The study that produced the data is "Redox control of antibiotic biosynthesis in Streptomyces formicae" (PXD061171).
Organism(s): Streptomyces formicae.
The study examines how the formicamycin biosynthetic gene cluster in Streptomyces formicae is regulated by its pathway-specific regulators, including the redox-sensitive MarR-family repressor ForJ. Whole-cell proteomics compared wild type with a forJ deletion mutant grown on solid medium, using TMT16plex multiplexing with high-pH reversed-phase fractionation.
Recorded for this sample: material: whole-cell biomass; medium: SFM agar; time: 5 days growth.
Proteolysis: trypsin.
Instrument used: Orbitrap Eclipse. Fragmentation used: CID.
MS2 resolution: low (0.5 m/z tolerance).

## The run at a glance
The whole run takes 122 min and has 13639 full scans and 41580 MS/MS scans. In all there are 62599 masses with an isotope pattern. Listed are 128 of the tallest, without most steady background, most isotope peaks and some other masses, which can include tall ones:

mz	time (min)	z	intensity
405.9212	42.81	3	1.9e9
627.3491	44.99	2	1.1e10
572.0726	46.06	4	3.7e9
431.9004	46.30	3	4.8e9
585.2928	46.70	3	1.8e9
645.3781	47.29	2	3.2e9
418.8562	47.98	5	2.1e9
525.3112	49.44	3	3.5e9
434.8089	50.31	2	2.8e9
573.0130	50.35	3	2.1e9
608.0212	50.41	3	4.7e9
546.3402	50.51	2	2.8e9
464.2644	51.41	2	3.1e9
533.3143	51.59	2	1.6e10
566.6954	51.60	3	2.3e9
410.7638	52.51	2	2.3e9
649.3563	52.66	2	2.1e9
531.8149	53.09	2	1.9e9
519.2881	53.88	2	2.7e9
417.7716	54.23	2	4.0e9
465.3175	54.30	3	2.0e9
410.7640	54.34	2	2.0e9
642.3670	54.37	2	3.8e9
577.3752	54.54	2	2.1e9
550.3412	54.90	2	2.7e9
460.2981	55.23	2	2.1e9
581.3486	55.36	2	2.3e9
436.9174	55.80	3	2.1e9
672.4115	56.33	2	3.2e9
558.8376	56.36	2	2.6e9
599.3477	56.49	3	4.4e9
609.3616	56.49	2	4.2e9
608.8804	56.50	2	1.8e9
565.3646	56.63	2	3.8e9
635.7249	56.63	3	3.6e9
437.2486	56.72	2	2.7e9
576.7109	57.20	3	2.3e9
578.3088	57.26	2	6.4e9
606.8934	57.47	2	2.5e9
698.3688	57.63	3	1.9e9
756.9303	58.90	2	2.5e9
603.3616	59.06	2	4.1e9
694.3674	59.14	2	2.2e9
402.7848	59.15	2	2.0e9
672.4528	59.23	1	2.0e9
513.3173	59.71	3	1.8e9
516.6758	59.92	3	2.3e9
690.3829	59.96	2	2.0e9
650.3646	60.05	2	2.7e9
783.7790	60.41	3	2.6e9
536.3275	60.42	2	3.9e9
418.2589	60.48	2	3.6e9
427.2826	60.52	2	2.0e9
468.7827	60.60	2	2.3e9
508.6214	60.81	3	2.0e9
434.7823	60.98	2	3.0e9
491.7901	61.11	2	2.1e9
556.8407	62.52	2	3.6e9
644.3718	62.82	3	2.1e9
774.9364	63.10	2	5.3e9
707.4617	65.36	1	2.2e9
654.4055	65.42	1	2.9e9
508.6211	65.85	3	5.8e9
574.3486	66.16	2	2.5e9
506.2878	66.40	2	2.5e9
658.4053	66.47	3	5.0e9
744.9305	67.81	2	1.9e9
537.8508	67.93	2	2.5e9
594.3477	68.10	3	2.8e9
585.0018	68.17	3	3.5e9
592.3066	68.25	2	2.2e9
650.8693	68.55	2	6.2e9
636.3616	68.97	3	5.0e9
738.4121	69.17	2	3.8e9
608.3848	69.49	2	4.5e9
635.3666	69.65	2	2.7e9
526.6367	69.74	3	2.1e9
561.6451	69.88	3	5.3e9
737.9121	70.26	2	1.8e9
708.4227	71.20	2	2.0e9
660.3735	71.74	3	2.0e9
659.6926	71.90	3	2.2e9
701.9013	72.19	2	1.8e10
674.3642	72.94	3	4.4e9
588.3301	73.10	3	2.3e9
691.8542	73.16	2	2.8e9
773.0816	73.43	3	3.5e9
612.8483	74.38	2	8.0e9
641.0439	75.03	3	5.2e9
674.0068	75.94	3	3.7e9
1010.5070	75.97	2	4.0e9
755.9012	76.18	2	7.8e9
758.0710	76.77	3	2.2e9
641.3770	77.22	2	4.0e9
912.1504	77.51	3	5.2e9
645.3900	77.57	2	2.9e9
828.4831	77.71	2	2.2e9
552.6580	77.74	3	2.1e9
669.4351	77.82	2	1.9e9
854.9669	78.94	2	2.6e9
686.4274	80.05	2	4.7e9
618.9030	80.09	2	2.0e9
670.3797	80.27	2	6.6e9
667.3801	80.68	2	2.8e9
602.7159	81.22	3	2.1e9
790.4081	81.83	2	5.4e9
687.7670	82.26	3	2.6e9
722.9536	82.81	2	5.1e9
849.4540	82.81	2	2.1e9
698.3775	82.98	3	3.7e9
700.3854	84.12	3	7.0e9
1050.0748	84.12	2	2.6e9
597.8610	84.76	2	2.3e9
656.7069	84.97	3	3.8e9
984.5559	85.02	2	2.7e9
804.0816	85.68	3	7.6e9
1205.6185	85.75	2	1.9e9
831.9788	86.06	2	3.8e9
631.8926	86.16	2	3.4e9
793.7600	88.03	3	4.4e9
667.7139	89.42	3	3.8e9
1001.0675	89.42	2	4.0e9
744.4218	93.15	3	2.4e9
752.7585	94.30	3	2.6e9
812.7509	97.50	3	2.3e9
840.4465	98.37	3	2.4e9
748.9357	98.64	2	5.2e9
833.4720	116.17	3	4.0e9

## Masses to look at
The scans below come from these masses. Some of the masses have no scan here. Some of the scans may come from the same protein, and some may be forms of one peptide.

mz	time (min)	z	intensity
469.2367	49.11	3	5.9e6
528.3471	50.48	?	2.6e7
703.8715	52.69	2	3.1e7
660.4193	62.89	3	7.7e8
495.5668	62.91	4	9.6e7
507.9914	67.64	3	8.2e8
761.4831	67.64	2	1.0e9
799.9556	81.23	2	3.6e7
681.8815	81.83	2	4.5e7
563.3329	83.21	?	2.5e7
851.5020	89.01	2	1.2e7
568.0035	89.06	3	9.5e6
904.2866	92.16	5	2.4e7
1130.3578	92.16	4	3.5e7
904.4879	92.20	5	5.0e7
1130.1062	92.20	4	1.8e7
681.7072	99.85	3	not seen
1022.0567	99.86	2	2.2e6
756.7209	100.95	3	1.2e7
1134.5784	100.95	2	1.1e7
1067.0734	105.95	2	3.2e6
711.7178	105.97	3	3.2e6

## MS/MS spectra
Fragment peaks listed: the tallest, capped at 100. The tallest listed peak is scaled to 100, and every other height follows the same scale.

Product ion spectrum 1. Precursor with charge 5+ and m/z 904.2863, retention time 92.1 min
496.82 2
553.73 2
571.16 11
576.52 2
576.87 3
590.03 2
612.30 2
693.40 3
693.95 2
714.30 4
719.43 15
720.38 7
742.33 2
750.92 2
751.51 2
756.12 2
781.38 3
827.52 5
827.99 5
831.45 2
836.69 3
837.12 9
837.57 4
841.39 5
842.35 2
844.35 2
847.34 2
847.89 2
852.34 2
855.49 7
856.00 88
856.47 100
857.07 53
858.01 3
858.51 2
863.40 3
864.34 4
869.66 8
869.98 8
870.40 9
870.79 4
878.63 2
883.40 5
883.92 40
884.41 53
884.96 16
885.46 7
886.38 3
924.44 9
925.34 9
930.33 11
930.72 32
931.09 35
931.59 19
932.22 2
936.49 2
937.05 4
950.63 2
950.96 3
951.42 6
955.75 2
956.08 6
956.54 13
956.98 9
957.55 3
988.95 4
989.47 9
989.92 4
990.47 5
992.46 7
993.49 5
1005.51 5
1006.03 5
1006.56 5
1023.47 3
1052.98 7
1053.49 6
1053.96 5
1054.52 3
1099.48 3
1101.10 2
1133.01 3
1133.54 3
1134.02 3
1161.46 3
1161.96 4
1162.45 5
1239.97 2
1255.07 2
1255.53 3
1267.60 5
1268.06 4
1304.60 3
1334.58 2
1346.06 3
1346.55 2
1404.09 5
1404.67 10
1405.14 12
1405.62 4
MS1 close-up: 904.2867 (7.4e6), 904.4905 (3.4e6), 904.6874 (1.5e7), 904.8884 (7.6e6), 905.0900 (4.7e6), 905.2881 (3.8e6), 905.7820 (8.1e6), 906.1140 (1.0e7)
Sequence: [TMTpro]-DC[Carbamidomethyl]PADWGLDK[TMTpro]PIQC[Carbamidomethyl]GWVTVPLDYAK[TMTpro]PNGK[TMTpro], almost certain, 99%
Source protein: Putative secreted tripeptidylaminopeptidase (KY5_0355c, A0A291Q1H4)
Ion assignments: 856.47 = y10^2+, 884.41 = b10^2+, 719.43 = y4, 956.54 = y12^2+, 1404.67 = b19^2+, 989.47 = b12^2+, 720.38 = y4 iso1, 863.40 = b5, 1334.58 = b9

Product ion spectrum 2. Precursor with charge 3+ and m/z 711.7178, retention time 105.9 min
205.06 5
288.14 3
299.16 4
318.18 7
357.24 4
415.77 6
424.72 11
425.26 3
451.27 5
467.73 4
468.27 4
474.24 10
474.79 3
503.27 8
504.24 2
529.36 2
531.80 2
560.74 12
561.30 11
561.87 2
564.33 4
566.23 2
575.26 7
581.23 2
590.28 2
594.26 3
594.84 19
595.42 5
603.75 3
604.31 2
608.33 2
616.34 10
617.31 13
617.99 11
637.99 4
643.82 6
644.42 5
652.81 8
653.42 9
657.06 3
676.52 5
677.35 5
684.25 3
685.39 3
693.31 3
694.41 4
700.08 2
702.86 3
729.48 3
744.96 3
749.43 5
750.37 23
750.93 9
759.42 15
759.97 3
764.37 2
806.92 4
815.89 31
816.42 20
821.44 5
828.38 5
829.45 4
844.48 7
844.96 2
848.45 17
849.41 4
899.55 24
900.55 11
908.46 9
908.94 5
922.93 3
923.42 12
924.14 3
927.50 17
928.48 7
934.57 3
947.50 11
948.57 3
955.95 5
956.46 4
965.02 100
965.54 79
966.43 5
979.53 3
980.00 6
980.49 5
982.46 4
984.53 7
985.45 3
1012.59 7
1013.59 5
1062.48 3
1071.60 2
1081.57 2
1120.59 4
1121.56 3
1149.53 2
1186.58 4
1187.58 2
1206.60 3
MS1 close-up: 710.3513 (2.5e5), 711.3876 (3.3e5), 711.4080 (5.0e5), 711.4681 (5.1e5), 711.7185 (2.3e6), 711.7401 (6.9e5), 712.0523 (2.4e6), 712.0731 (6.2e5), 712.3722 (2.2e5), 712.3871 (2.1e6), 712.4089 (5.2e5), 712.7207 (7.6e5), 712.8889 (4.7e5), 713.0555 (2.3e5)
Sequence: [TMTpro]-LDDTVVDSGPTLIGQIW, highly likely, 90%
Source protein: Putative protease (KY5_3968c, A0A291QBV5)
Ion assignments: 965.02 = b16^2+, 815.89 = b13^2+, 899.55 = b15-18^2+, 750.37 = b12-18^2+, 594.84 = b9-18^2+, 848.45 = b5, 927.50 = y8, 759.42 = b12^2+, 947.50 = b6, 424.72 = b5^2+, 474.24 = b6^2+, 616.34 = y5, 908.46 = b15^2+, 503.27 = y4, 318.18 = y2, 984.53 = y9, 928.48 = y8 iso1, 205.06 = y1, 749.43 = b4, 849.41 = b5 iso1, 1186.58 = y11, 948.57 = b6 iso1, 729.48 = y6, 1062.48 = b7, 1206.60 = b9, 985.45 = y9 iso1, 504.24 = y4 iso1, 1149.53 = b8, 1187.58 = y11 iso1, 1071.60 = y10

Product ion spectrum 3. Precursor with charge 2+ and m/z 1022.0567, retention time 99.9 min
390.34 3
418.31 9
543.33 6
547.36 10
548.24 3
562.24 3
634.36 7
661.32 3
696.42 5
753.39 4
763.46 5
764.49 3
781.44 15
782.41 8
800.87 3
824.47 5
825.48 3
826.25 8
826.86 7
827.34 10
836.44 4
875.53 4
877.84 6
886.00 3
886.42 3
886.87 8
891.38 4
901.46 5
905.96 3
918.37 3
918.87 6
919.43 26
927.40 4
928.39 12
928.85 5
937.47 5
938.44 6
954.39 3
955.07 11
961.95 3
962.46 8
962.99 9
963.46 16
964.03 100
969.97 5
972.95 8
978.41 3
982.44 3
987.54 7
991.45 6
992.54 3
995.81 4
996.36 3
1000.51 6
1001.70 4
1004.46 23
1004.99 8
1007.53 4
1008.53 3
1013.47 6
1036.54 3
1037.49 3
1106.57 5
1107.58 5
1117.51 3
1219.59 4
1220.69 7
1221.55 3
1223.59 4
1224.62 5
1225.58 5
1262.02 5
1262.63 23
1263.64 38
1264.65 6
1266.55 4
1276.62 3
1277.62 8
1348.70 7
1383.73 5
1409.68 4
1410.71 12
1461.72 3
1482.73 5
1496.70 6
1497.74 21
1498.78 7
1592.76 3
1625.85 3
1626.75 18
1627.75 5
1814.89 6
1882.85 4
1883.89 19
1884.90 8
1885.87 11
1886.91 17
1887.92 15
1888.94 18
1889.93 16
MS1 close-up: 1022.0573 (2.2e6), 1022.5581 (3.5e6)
Sequence: [TMTpro]-LESFPEVLYVATGGTR, highly likely, 90%
Source protein: Adenosylcobinamide kinase (KY5_2157, A0A291Q6Q4)
Ion assignments: 919.43 = y9-18, 1262.63 = y12, 781.44 = b4, 547.36 = b2, 418.31 = b1, 782.41 = b4 iso1, 634.36 = b3, 1496.70 = y14, 824.47 = y8, 763.46 = b4-18, 937.47 = y9, 1106.57 = b7, 1409.68 = y13, 753.39 = a4, 1007.53 = b6, 1219.59 = b8, 548.24 = b2 iso1, 562.24 = y6, 661.32 = y7, 1008.53 = b6 iso1, 825.48 = y8 iso1, 764.49 = b4-18 iso1, 1036.54 = y10

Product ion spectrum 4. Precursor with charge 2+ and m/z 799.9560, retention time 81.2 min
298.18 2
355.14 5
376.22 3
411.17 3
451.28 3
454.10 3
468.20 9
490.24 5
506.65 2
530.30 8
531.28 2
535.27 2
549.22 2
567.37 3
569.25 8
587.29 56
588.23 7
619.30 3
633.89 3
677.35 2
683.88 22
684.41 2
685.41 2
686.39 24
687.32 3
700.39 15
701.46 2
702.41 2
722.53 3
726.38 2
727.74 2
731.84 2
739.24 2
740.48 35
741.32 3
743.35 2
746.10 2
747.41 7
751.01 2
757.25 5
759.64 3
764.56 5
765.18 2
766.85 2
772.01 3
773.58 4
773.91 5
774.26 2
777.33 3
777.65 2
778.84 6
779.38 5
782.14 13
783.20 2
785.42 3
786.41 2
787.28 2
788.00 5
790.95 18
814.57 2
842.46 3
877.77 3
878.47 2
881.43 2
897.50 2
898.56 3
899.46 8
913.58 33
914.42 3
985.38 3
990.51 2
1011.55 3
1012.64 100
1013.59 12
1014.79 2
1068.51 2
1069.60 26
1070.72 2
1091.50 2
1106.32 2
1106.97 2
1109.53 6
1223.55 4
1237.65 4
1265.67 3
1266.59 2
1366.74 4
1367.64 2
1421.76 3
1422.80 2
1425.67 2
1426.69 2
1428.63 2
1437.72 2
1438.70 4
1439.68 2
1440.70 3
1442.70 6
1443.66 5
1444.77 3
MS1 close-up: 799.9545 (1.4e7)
Sequence: [TMTpro]-ANPIGGVVGPAELT, almost certain, 99%
Source protein: Putative secreted tripeptidylaminopeptidase (KY5_0355c, A0A291Q1H4)
Ion assignments: 1012.64 = y11, 587.29 = y6 or b3, 740.48 = b5-17, 913.58 = b7, 1069.60 = b9, 686.39 = y7, 790.95 = parent-18^2+, 700.39 = b4, 1013.59 = y11 iso1, 530.30 = y5, 569.25 = y6-18 or b3-18, 899.46 = y10, 1109.53 = y12, 490.24 = b2, 1237.65 = b11, 1223.55 = y13, 1366.74 = b12, 376.22 = b1, 914.42 = b7 iso1, 785.42 = y8, 687.32 = y7 iso1, 842.46 = y9, 741.32 = b5-17 iso1, 881.43 = y10-18, 1070.72 = b9 iso1, 1091.50 = y12-18, 531.28 = y5 iso1, 701.46 = b4 iso1, 1367.64 = b12 iso1

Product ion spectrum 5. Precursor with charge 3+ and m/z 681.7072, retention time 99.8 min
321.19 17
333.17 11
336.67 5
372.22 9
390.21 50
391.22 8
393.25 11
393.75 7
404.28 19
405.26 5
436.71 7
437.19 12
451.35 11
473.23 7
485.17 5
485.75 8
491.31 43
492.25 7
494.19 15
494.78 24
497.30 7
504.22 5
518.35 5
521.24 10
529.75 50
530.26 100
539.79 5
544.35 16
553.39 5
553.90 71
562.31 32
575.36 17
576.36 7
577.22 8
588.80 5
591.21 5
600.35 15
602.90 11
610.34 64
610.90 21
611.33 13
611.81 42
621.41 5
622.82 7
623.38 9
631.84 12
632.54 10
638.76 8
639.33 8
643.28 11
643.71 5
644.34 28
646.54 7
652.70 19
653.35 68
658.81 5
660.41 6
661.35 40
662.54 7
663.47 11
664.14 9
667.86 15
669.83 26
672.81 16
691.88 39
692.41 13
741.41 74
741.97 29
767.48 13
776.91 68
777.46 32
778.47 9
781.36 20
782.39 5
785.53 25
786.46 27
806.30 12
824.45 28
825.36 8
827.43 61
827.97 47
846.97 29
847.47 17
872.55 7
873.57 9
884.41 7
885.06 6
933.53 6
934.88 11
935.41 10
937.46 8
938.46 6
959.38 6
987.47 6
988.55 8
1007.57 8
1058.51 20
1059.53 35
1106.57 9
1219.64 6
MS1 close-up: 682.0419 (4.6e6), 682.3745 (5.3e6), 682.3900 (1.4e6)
The same neutral mass as scan 3, in a different charge state and at about the same time. Shared peaks include scan 3's b4, b6, b7, b8, y6, y7, y8 and y9.
Sequence: [TMTpro]-LESFPEVLYVATGGTR, almost certain, 99%
Source protein: Adenosylcobinamide kinase (KY5_2157, A0A291Q6Q4)
Ion assignments: 741.41 = b10^2+, 776.91 = b11^2+, 610.34 = b8^2+, 827.43 = b12^2+, 390.21 = y4, 491.31 = y5, 661.35 = y7, 691.88 = b9^2+, 562.31 = y6, 846.97 = b13-18^2+, 644.34 = y7-17, 824.45 = y8, 781.36 = b4, 631.84 = y12^2+, 333.17 = y3, 372.22 = y4-18, 1106.57 = b7, 391.22 = y4 iso1, 825.36 = y8 iso1, 1007.57 = b6, 937.46 = y9, 662.54 = y7 iso1, 473.23 = y5-18, 492.25 = y5 iso1, 1219.64 = b8, 938.46 = y9 iso1, 782.39 = b4 iso1

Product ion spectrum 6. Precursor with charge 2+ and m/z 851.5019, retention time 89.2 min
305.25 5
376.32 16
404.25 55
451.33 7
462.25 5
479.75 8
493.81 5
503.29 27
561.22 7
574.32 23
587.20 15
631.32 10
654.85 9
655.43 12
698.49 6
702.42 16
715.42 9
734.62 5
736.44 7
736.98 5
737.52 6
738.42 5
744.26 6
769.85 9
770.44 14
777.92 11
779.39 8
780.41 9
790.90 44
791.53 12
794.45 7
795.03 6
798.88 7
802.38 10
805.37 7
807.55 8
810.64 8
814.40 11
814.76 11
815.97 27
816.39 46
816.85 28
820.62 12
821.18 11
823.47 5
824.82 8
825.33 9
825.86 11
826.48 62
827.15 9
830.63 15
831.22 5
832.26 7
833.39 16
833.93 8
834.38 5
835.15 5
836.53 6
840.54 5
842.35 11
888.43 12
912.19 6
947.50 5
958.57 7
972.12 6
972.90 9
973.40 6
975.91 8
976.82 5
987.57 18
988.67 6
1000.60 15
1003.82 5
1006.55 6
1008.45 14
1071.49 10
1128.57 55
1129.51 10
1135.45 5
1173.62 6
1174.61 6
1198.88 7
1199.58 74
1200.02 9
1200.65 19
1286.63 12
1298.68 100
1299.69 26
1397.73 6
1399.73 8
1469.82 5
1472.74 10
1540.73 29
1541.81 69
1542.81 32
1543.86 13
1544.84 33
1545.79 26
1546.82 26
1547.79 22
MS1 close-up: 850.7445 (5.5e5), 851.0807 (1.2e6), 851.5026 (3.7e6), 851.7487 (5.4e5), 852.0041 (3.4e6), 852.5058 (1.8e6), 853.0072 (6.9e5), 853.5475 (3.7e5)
Sequence: [TMTpro]-VVAGAGEVWLIGAR, almost certain, 99%
Source protein: LigA protein (KY5_0093c, A0A291Q0D9)
Ion assignments: 1298.68 = y13, 1199.58 = y12, 1128.57 = y11, 404.25 = b1, 503.29 = b2, 1299.69 = y13 iso1, 574.32 = b3, 987.57 = b8, 702.42 = b5, 376.32 = a1, 1000.60 = y9, 1286.63 = b10, 888.43 = b7, 814.40 = y7, 842.35 = parent-18^2+, 631.32 = b4, 1071.49 = y10, 1129.51 = y11 iso1, 715.42 = y6, 1399.73 = b11, 1173.62 = b9, 988.67 = b8 iso1

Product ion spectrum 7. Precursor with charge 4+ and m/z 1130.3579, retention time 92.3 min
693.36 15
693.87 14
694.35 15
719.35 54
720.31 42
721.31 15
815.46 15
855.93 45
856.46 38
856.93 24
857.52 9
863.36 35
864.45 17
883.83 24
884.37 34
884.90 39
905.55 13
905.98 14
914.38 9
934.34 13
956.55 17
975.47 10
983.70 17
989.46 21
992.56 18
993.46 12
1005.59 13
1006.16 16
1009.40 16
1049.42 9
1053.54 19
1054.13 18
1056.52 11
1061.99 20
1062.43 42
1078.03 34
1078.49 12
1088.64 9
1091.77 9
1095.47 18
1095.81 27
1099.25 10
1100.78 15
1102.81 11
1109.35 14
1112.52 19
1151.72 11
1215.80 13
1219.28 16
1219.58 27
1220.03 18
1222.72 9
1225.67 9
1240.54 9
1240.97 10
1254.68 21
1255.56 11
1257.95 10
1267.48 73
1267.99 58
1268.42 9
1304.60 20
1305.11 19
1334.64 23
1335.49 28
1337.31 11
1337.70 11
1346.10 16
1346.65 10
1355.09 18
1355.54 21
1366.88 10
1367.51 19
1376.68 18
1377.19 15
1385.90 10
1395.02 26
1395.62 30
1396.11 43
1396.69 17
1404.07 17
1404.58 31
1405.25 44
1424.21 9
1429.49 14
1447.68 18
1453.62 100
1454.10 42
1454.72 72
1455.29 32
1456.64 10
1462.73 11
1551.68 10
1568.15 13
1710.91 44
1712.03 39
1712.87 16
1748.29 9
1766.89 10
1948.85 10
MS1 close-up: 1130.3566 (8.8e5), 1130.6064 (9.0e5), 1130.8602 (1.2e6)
Sequence: [TMTpro]-DC[Carbamidomethyl]PADWGLDK[TMTpro]PIQC[Carbamidomethyl]GWVTVPLDYAK[TMTpro]PNGK[TMTpro] picked at isotope +1, more likely than not, 80%; else [TMTpro]-DC[Carbamidomethyl]PADWGLDK[TMTpro]PIQ[Deamidated]C[Carbamidomethyl]GWVTVPLDYAK[TMTpro]PNGK[TMTpro], less likely, 5%; else another sequence or form, less likely, 15%
Source protein: Putative secreted tripeptidylaminopeptidase (KY5_0355c, A0A291Q1H4)
Ion assignments, taking the likeliest candidate: 719.35 = y4, 855.93 = y10^2+, 1710.91 = y10, 1712.03 = y10 iso1, 863.36 = b5, 884.37 = b10^2+, 1404.58 = b19^2+, 1219.58 = b8, 1334.64 = b9, 1254.68 = b16^2+, 864.45 = b5 iso1, 1151.72 = y5, 1766.89 = b10, 1385.90 = y7, 1222.72 = y6, 1049.42 = b6

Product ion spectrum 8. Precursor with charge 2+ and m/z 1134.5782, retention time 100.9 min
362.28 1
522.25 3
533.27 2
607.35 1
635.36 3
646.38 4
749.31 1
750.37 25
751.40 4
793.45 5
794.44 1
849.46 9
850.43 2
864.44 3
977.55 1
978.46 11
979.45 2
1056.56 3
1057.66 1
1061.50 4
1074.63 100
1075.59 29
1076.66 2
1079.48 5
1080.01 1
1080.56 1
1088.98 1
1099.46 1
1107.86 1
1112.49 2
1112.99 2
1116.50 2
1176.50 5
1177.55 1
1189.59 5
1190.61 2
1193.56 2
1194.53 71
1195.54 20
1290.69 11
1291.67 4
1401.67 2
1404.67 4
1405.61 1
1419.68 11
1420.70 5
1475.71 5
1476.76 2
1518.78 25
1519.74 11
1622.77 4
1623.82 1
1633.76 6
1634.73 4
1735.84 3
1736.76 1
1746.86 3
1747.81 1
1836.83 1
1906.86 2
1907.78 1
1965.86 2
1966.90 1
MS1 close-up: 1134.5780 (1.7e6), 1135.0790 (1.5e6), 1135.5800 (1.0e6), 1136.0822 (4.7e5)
Sequence: [TMTpro]-GC[Carbamidomethyl]LDVETDPLAFLTEAGR, almost certain, 99%
Source protein: Putative ROK-family transcriptional regulator (KY5_0858c, A0A291Q308)
Ion assignments: 1074.63 = y10, 1194.53 = b8, 1075.59 = y10 iso1, 750.37 = b4, 1518.78 = y14, 1195.54 = b8 iso1, 1519.74 = y14 iso1, 978.46 = b6, 1419.68 = y13, 1290.69 = y12, 849.46 = b5, 1633.76 = y15, 793.45 = y7, 1475.71 = b11, 1420.70 = y13 iso1, 1189.59 = y11, 1176.50 = b8-18, 1079.48 = b7, 1622.77 = b12, 751.40 = b4 iso1, 1404.67 = b10, 1634.73 = y15 iso1, 1061.50 = b7-18, 646.38 = y6, 1735.84 = b13, 864.44 = y8, 635.36 = b3, 522.25 = b2, 1056.56 = y10-18, 1746.86 = y16, 979.45 = b6 iso1, 1476.76 = b11 iso1, 533.27 = y5, 1190.61 = y11 iso1, 1401.67 = y13-18, 850.43 = b5 iso1, 607.35 = a3, 1747.81 = y16 iso1, 1177.55 = b8-18 iso1, 1405.61 = b10 iso1, 794.44 = y7 iso1, 1057.66 = y10-18 iso1, 1623.82 = b12 iso1, 1736.76 = b13 iso1

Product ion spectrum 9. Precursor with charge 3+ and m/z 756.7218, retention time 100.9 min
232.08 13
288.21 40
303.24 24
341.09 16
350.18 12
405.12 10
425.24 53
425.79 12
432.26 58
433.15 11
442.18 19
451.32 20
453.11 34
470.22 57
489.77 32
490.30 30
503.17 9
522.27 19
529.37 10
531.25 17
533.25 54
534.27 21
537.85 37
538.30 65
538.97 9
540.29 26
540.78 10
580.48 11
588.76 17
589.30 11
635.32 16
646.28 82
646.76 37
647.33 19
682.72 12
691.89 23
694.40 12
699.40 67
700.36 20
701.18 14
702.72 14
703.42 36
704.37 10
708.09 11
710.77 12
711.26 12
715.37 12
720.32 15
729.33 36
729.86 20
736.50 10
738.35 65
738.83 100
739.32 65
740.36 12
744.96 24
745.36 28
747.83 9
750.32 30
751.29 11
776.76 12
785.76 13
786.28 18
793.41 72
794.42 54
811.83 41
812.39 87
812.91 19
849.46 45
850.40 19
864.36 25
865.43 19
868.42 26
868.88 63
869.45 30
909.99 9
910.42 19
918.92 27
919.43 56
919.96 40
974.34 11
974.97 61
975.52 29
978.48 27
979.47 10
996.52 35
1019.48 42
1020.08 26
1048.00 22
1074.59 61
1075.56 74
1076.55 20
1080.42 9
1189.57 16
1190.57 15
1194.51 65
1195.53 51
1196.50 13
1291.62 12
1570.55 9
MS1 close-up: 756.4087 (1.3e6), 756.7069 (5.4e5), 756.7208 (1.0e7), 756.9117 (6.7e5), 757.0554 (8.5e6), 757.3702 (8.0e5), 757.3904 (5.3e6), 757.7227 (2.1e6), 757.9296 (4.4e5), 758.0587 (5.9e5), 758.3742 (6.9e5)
Same neutral mass as scan 8, at another charge and at about the same time. Recurring here: that scan's b5, b6, b8, y5, y7, y8, y10 and y11.
Sequence: [TMTpro]-GC[Carbamidomethyl]LDVETDPLAFLTEAGR, almost certain, 99%
Source protein: Putative ROK-family transcriptional regulator (KY5_0858c, A0A291Q308)
Ion assignments: 738.83 = b11^2+, 812.39 = b12^2+, 793.41 = y7, 538.30 = y10^2+, 1194.51 = b8, 868.88 = b13^2+, 1074.59 = y10, 432.26 = y4, 919.43 = b14^2+, 533.25 = y5, 1195.53 = b8 iso1, 849.46 = b5, 1019.48 = b16^2+, 646.76 = b9^2+, 729.33 = b11-18^2+, 489.77 = y9^2+, 750.32 = b4, 978.48 = b6, 864.36 = y8, 303.24 = y3, 1048.00 = b17^2+, 534.27 = y5 iso1, 522.27 = b2, 850.40 = b5 iso1, 635.32 = b3, 1189.57 = y11, 232.08 = y2, 1291.62 = b9, 751.29 = b4 iso1, 433.15 = y4 iso1, 979.47 = b6 iso1, 909.99 = b14-18^2+

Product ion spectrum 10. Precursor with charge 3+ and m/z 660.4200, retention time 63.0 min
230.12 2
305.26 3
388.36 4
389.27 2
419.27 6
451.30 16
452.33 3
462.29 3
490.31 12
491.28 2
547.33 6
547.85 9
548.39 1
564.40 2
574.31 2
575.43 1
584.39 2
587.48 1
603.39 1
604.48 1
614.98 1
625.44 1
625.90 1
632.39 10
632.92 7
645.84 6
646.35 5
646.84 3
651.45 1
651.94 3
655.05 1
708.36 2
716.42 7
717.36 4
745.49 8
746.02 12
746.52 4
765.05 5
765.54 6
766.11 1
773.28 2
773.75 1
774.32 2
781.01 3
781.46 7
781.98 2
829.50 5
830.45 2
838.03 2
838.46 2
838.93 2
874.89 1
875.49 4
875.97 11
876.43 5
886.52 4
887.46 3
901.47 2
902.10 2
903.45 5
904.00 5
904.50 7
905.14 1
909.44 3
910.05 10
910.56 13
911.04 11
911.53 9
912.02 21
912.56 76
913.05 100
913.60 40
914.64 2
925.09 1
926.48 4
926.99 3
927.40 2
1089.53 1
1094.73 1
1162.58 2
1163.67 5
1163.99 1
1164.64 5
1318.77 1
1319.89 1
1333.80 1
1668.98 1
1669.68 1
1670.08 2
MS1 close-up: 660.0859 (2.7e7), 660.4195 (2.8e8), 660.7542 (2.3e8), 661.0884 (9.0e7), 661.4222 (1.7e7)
Sequence: [TMTpro]-NAPEGLK[TMTpro]PLK[TMTpro], highly likely, 90%
Source protein: Putative protease (KY5_3968c, A0A291QBV5)
Ion assignments: 451.30 = y1, 490.31 = b2, 632.39 = y6^2+, 547.85 = y4^2+, 745.49 = y8^2+, 716.42 = b4, 419.27 = b1, 765.05 = b9^2+, 717.36 = b4 iso1, 886.52 = b6, 462.29 = a2, 781.01 = y9^2+, 452.33 = y1 iso1, 491.28 = b2 iso1

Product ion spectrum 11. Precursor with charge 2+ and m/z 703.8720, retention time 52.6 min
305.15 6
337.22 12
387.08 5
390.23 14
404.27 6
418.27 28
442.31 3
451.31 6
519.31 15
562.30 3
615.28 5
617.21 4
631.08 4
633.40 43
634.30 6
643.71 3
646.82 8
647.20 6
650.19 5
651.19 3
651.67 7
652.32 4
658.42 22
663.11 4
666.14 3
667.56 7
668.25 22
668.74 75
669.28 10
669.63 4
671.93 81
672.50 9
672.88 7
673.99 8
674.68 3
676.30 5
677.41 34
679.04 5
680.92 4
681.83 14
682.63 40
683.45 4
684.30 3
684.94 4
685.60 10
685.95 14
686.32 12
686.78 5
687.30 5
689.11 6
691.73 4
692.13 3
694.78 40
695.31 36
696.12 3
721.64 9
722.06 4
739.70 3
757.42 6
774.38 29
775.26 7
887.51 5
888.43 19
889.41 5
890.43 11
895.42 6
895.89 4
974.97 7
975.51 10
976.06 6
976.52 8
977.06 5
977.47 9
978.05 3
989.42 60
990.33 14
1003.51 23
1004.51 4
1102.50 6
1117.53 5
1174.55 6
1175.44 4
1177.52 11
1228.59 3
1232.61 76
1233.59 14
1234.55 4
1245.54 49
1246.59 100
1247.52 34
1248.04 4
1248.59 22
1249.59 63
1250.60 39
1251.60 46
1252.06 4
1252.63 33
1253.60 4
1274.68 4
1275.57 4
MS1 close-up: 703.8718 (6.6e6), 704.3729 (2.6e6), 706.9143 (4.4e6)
Sequence: [TMTpro]-LTNPC[Carbamidomethyl]INDR, almost certain, 99%
Source protein: Putative secreted tripeptidylaminopeptidase (KY5_0355c, A0A291Q1H4)
Ion assignments: 1232.61 = b8, 989.42 = y8, 633.40 = b3, 694.78 = parent-18^2+, 677.41 = y5, 774.38 = y6, 418.27 = b1, 1003.51 = b6, 888.43 = y7, 519.31 = b2, 1233.59 = b8 iso1, 990.33 = y8 iso1, 390.23 = a1, 890.43 = b5, 975.51 = a6, 775.26 = y6 iso1, 634.30 = b3 iso1, 404.27 = y3, 1117.53 = b7, 889.41 = y7 iso1, 615.28 = b3-18, 1004.51 = b6 iso1

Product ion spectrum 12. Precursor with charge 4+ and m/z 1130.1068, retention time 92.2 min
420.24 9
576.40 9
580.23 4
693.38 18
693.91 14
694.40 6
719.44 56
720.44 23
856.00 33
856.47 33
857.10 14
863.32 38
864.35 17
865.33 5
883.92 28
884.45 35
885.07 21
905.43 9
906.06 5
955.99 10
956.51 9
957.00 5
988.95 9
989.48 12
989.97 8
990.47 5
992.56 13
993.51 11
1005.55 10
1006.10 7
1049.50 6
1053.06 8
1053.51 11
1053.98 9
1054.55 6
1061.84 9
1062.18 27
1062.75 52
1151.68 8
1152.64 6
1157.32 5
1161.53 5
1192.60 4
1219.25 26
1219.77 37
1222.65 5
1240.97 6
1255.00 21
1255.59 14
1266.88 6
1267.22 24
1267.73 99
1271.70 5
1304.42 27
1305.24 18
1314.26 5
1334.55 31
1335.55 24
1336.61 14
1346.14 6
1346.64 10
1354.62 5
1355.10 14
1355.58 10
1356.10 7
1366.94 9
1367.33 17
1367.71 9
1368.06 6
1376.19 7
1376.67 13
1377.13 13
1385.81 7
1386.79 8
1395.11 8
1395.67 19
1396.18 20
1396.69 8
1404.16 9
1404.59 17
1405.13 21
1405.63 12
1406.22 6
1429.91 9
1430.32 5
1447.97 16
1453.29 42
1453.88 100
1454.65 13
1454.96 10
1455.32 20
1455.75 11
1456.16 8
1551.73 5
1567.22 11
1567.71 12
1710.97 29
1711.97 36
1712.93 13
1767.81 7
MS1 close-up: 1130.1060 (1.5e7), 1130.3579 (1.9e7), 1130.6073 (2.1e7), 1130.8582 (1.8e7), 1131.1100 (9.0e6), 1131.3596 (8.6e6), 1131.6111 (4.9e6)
Same neutral mass as scan 1, in a different charge state and at about the same time. The peaks in common include scan 1's b5, b9, b10^2+, b12^2+, b19^2+, y4 and y10^2+.
Sequence: [TMTpro]-DC[Carbamidomethyl]PADWGLDK[TMTpro]PIQC[Carbamidomethyl]GWVTVPLDYAK[TMTpro]PNGK[TMTpro], almost certain, 99%
Source protein: Putative secreted tripeptidylaminopeptidase (KY5_0355c, A0A291Q1H4)
Ion assignments: 719.44 = y4, 863.32 = b5, 1711.97 = y10 iso1, 884.45 = b10^2+, 856.47 = y10^2+, 1334.55 = b9, 1710.97 = y10, 1304.42 = b17^2+, 1062.18 = y20^3+, 1219.25 = y24^3+, 1335.55 = b9 iso1, 1267.22 = b25^3+, 720.44 = y4 iso1, 1255.00 = b16^2+, 1395.67 = b19-17^2+ or b19-18^2+, 693.38 = y7^2+, 864.35 = b5 iso1, 1404.59 = b19^2+, 1355.10 = b18^2+, 1376.67 = y19^2+, 989.48 = b12^2+, 1053.51 = b13^2+, 1567.22 = b22^2+, 955.99 = y12^2+, 1005.55 = y13^2+, 420.24 = b1, 576.40 = y5^2+, 1151.68 = y5, 1386.79 = y7 iso1, 1385.81 = y7, 1049.50 = b6, 1161.53 = b15^2+, 1222.65 = y6, 580.23 = b2

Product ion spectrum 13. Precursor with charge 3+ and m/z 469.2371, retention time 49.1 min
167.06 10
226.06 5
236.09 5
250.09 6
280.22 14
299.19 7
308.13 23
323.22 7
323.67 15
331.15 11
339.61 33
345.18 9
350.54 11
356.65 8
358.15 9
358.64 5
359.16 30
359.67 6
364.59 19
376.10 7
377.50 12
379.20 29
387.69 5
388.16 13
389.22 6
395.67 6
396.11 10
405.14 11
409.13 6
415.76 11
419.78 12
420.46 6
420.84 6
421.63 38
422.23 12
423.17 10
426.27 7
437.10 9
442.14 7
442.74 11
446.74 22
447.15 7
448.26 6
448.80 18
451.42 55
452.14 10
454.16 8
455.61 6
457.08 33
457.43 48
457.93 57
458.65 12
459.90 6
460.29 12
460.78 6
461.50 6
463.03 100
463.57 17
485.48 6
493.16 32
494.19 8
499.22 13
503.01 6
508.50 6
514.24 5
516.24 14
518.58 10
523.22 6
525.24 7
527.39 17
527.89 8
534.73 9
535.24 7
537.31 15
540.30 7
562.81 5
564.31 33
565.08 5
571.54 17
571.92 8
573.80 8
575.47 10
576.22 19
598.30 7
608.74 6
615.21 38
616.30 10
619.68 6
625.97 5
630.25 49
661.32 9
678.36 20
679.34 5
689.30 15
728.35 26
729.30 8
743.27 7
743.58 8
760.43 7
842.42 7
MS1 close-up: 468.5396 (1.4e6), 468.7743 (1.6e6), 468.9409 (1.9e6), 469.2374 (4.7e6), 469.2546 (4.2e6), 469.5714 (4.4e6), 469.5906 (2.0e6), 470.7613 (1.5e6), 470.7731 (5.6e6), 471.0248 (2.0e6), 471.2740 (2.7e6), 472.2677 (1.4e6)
Sequence: [Acetyl]-M[Oxidation]TTTALPGTDALR, more likely than not, 80%; else another sequence or form, less likely, 20%
Source protein: aldehyde dehydrogenase (NAD(+)) (J4032_20990, A0ABY3WUZ4), if the peptide is right
Ion assignments: 457.43 = y9^2+, 421.63 = y8^2+, 564.31 = b5, 339.61 = b6^2+, 493.16 = b4, 359.16 = y3, 575.47 = y5, 494.19 = b4 iso1, 842.42 = y8

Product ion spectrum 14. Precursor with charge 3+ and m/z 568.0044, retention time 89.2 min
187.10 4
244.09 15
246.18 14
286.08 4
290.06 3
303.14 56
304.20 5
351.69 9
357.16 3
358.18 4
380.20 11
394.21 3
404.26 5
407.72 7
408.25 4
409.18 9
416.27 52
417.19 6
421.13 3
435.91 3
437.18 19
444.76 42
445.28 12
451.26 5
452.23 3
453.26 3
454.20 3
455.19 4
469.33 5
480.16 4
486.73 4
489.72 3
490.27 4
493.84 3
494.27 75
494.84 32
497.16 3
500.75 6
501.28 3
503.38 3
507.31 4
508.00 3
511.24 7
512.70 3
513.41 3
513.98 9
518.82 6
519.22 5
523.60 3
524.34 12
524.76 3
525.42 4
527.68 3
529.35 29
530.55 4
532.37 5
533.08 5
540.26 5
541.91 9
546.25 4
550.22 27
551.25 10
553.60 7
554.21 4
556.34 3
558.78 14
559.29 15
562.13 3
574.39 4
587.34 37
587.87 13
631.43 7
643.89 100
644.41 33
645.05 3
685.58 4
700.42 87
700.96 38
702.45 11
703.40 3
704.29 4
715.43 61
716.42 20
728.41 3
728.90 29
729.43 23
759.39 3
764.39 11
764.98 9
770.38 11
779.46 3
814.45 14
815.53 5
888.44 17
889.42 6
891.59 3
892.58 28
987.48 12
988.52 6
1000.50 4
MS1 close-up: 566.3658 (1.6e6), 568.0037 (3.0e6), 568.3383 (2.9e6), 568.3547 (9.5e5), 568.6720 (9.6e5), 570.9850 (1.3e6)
Same neutral mass as scan 6, at another charge and at about the same time. Recurring here: that scan's b3, b4, b5, b7, b8, y6, y7 and y9.
Sequence: [TMTpro]-VVAGAGEVWLIGAR, almost certain, 99%
Source protein: LigA protein (KY5_0093c, A0A291Q0D9)
Ion assignments: 643.89 = b10^2+, 700.42 = b11^2+, 494.27 = b8^2+, 715.43 = y6, 303.14 = y3, 416.27 = y4, 444.76 = b7^2+, 587.34 = b9^2+, 728.90 = b12^2+, 529.35 = y5, 716.42 = y6 iso1, 888.44 = b7, 246.18 = y2, 814.45 = y7, 987.48 = b8, 764.39 = b13^2+, 380.20 = b6^2+, 702.45 = b5, 351.69 = b5^2+, 407.72 = y7^2+, 631.43 = b4, 889.42 = b7 iso1, 417.19 = y4 iso1, 500.75 = y9^2+, 988.52 = b8 iso1, 404.26 = b1, 815.53 = y7 iso1, 574.39 = b3, 1000.50 = y9, 503.38 = b2, 759.39 = b6, 703.40 = b5 iso1

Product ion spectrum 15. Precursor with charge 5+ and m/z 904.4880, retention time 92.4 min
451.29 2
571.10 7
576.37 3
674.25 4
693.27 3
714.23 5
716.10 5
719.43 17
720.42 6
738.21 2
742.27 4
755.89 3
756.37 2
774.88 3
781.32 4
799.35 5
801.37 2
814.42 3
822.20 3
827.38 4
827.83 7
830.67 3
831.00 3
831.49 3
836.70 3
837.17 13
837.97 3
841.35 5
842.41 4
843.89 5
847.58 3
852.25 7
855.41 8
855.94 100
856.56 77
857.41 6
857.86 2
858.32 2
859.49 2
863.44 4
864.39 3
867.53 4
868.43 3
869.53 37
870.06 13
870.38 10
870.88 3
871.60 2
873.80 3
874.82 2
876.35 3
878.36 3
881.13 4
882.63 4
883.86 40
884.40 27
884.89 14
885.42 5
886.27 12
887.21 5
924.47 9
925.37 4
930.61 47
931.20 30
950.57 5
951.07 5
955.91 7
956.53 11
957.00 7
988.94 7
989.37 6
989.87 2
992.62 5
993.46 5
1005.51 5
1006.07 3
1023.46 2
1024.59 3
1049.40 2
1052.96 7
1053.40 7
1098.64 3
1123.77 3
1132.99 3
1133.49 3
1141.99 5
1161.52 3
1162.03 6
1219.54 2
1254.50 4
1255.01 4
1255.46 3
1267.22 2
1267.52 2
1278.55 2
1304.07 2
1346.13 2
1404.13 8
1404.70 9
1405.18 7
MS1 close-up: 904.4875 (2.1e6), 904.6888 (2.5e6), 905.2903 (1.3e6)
Sequence: [TMTpro]-DC[Carbamidomethyl]PADWGLDK[TMTpro]PIQC[Carbamidomethyl]GWVTVPLDYAK[TMTpro]PNGK[TMTpro] picked at isotope +1, almost certain, 99%
Source protein: Putative secreted tripeptidylaminopeptidase (KY5_0355c, A0A291Q1H4)
Ion assignments: 855.94 = y10^2+, 883.86 = b10^2+, 719.43 = y4, 956.53 = y12^2+, 1404.70 = b19^2+, 720.42 = y4 iso1, 863.44 = b5, 451.29 = y1, 1049.40 = b6, 1219.54 = b8

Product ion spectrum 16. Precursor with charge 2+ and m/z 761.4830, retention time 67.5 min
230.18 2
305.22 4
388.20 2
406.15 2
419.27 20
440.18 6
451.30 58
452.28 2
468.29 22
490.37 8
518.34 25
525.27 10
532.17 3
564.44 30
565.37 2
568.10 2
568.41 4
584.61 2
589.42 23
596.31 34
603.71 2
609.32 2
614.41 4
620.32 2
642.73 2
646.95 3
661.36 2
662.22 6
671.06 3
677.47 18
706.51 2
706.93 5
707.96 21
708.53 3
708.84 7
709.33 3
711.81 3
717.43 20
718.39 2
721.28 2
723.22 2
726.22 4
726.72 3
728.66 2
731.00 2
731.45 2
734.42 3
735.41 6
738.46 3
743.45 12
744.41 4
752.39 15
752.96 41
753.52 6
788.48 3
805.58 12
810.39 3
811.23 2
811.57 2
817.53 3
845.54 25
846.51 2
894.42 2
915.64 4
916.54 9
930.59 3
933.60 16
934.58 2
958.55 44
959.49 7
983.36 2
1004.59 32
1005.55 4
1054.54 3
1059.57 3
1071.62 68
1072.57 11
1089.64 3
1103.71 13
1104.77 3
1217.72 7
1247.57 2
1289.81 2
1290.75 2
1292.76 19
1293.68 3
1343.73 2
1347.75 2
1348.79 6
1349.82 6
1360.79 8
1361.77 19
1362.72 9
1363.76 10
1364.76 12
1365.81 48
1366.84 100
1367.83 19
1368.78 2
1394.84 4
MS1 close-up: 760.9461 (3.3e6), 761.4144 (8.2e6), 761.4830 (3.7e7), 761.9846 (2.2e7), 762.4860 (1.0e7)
Sequence: [TMTpro]-NVAQQLIK[TMTpro], almost certain, 99%
Source protein: Putative protease (KY5_3968c, A0A291QBV5)
Ion assignments: 1071.62 = b7, 451.30 = y1, 958.55 = b6, 752.96 = parent-18^2+, 1004.59 = y6, 564.44 = y2, 845.54 = b5, 518.34 = b2, 589.42 = b3, 717.43 = b4, 419.27 = b1, 677.47 = y3, 933.60 = y5, 1103.71 = y7, 805.58 = y4, 1072.57 = b7 iso1, 916.54 = y5-17, 490.37 = a2, 959.49 = b6 iso1, 915.64 = y5-18, 1005.55 = y6 iso1, 788.48 = y4-17, 1104.77 = y7 iso1, 930.59 = a6, 1054.54 = b7-17, 817.53 = a5, 846.51 = b5 iso1, 452.28 = y1 iso1, 565.37 = y2 iso1, 718.39 = b4 iso1, 934.58 = y5 iso1

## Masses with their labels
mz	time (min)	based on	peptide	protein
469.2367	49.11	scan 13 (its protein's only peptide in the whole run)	[Acetyl]-M[Oxidation]TTTALPGTDALR (uncertain)	aldehyde dehydrogenase (NAD(+)) (A0ABY3WUZ4), if the peptide is right (rests on one peptide)
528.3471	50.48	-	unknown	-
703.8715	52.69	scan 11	[TMTpro]-LTNPC[Carbamidomethyl]INDR	Putative secreted tripeptidylaminopeptidase (A0A291Q1H4)
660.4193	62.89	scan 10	[TMTpro]-NAPEGLK[TMTpro]PLK[TMTpro]	Putative protease (A0A291QBV5)
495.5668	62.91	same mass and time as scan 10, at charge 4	[TMTpro]-NAPEGLK[TMTpro]PLK[TMTpro]	Putative protease (A0A291QBV5)
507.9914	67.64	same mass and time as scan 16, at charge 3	[TMTpro]-NVAQQLIK[TMTpro]	Putative protease (A0A291QBV5)
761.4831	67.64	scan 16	[TMTpro]-NVAQQLIK[TMTpro]	Putative protease (A0A291QBV5)
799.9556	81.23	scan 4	[TMTpro]-ANPIGGVVGPAELT	Putative secreted tripeptidylaminopeptidase (A0A291Q1H4)
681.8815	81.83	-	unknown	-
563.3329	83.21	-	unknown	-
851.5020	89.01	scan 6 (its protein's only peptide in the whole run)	[TMTpro]-VVAGAGEVWLIGAR	LigA protein (A0A291Q0D9) (rests on one peptide)
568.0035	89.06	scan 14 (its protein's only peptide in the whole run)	[TMTpro]-VVAGAGEVWLIGAR	LigA protein (A0A291Q0D9) (rests on one peptide)
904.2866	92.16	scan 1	[TMTpro]-DC[Carbamidomethyl]PADWGLDK[TMTpro]PIQC[Carbamidomethyl]GWVTVPLDYAK[TMTpro]PNGK[TMTpro]	Putative secreted tripeptidylaminopeptidase (A0A291Q1H4)
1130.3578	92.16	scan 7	[TMTpro]-DC[Carbamidomethyl]PADWGLDK[TMTpro]PIQC[Carbamidomethyl]GWVTVPLDYAK[TMTpro]PNGK[TMTpro] picked at isotope +1 (uncertain)	Putative secreted tripeptidylaminopeptidase (A0A291Q1H4)
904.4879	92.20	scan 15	[TMTpro]-DC[Carbamidomethyl]PADWGLDK[TMTpro]PIQC[Carbamidomethyl]GWVTVPLDYAK[TMTpro]PNGK[TMTpro] picked at isotope +1	Putative secreted tripeptidylaminopeptidase (A0A291Q1H4)
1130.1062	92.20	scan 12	[TMTpro]-DC[Carbamidomethyl]PADWGLDK[TMTpro]PIQC[Carbamidomethyl]GWVTVPLDYAK[TMTpro]PNGK[TMTpro]	Putative secreted tripeptidylaminopeptidase (A0A291Q1H4)
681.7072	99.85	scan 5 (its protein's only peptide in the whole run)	[TMTpro]-LESFPEVLYVATGGTR	Adenosylcobinamide kinase (A0A291Q6Q4) (rests on one peptide)
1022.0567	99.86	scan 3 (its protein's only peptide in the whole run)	[TMTpro]-LESFPEVLYVATGGTR	Adenosylcobinamide kinase (A0A291Q6Q4) (rests on one peptide)
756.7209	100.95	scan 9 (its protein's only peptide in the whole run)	[TMTpro]-GC[Carbamidomethyl]LDVETDPLAFLTEAGR	Putative ROK-family transcriptional regulator (A0A291Q308) (rests on one peptide)
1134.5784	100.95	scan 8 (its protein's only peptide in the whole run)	[TMTpro]-GC[Carbamidomethyl]LDVETDPLAFLTEAGR	Putative ROK-family transcriptional regulator (A0A291Q308) (rests on one peptide)
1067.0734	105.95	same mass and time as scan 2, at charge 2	[TMTpro]-LDDTVVDSGPTLIGQIW	Putative protease (A0A291QBV5)
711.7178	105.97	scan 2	[TMTpro]-LDDTVVDSGPTLIGQIW	Putative protease (A0A291QBV5)

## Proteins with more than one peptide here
- Scans 1, 4, 7, 11, 12 and 15: 3 peptides of Putative secreted tripeptidylaminopeptidase (KY5_0355c, A0A291Q1H4). These scans cover residues 56-84, 315-328 and 489-497 of its 522 residues.
- Scans 2, 10 and 16: 3 peptides of Putative protease (KY5_3968c, A0A291QBV5). These scans cover residues 272-281, 396-403 and 459-475 of its 507 residues.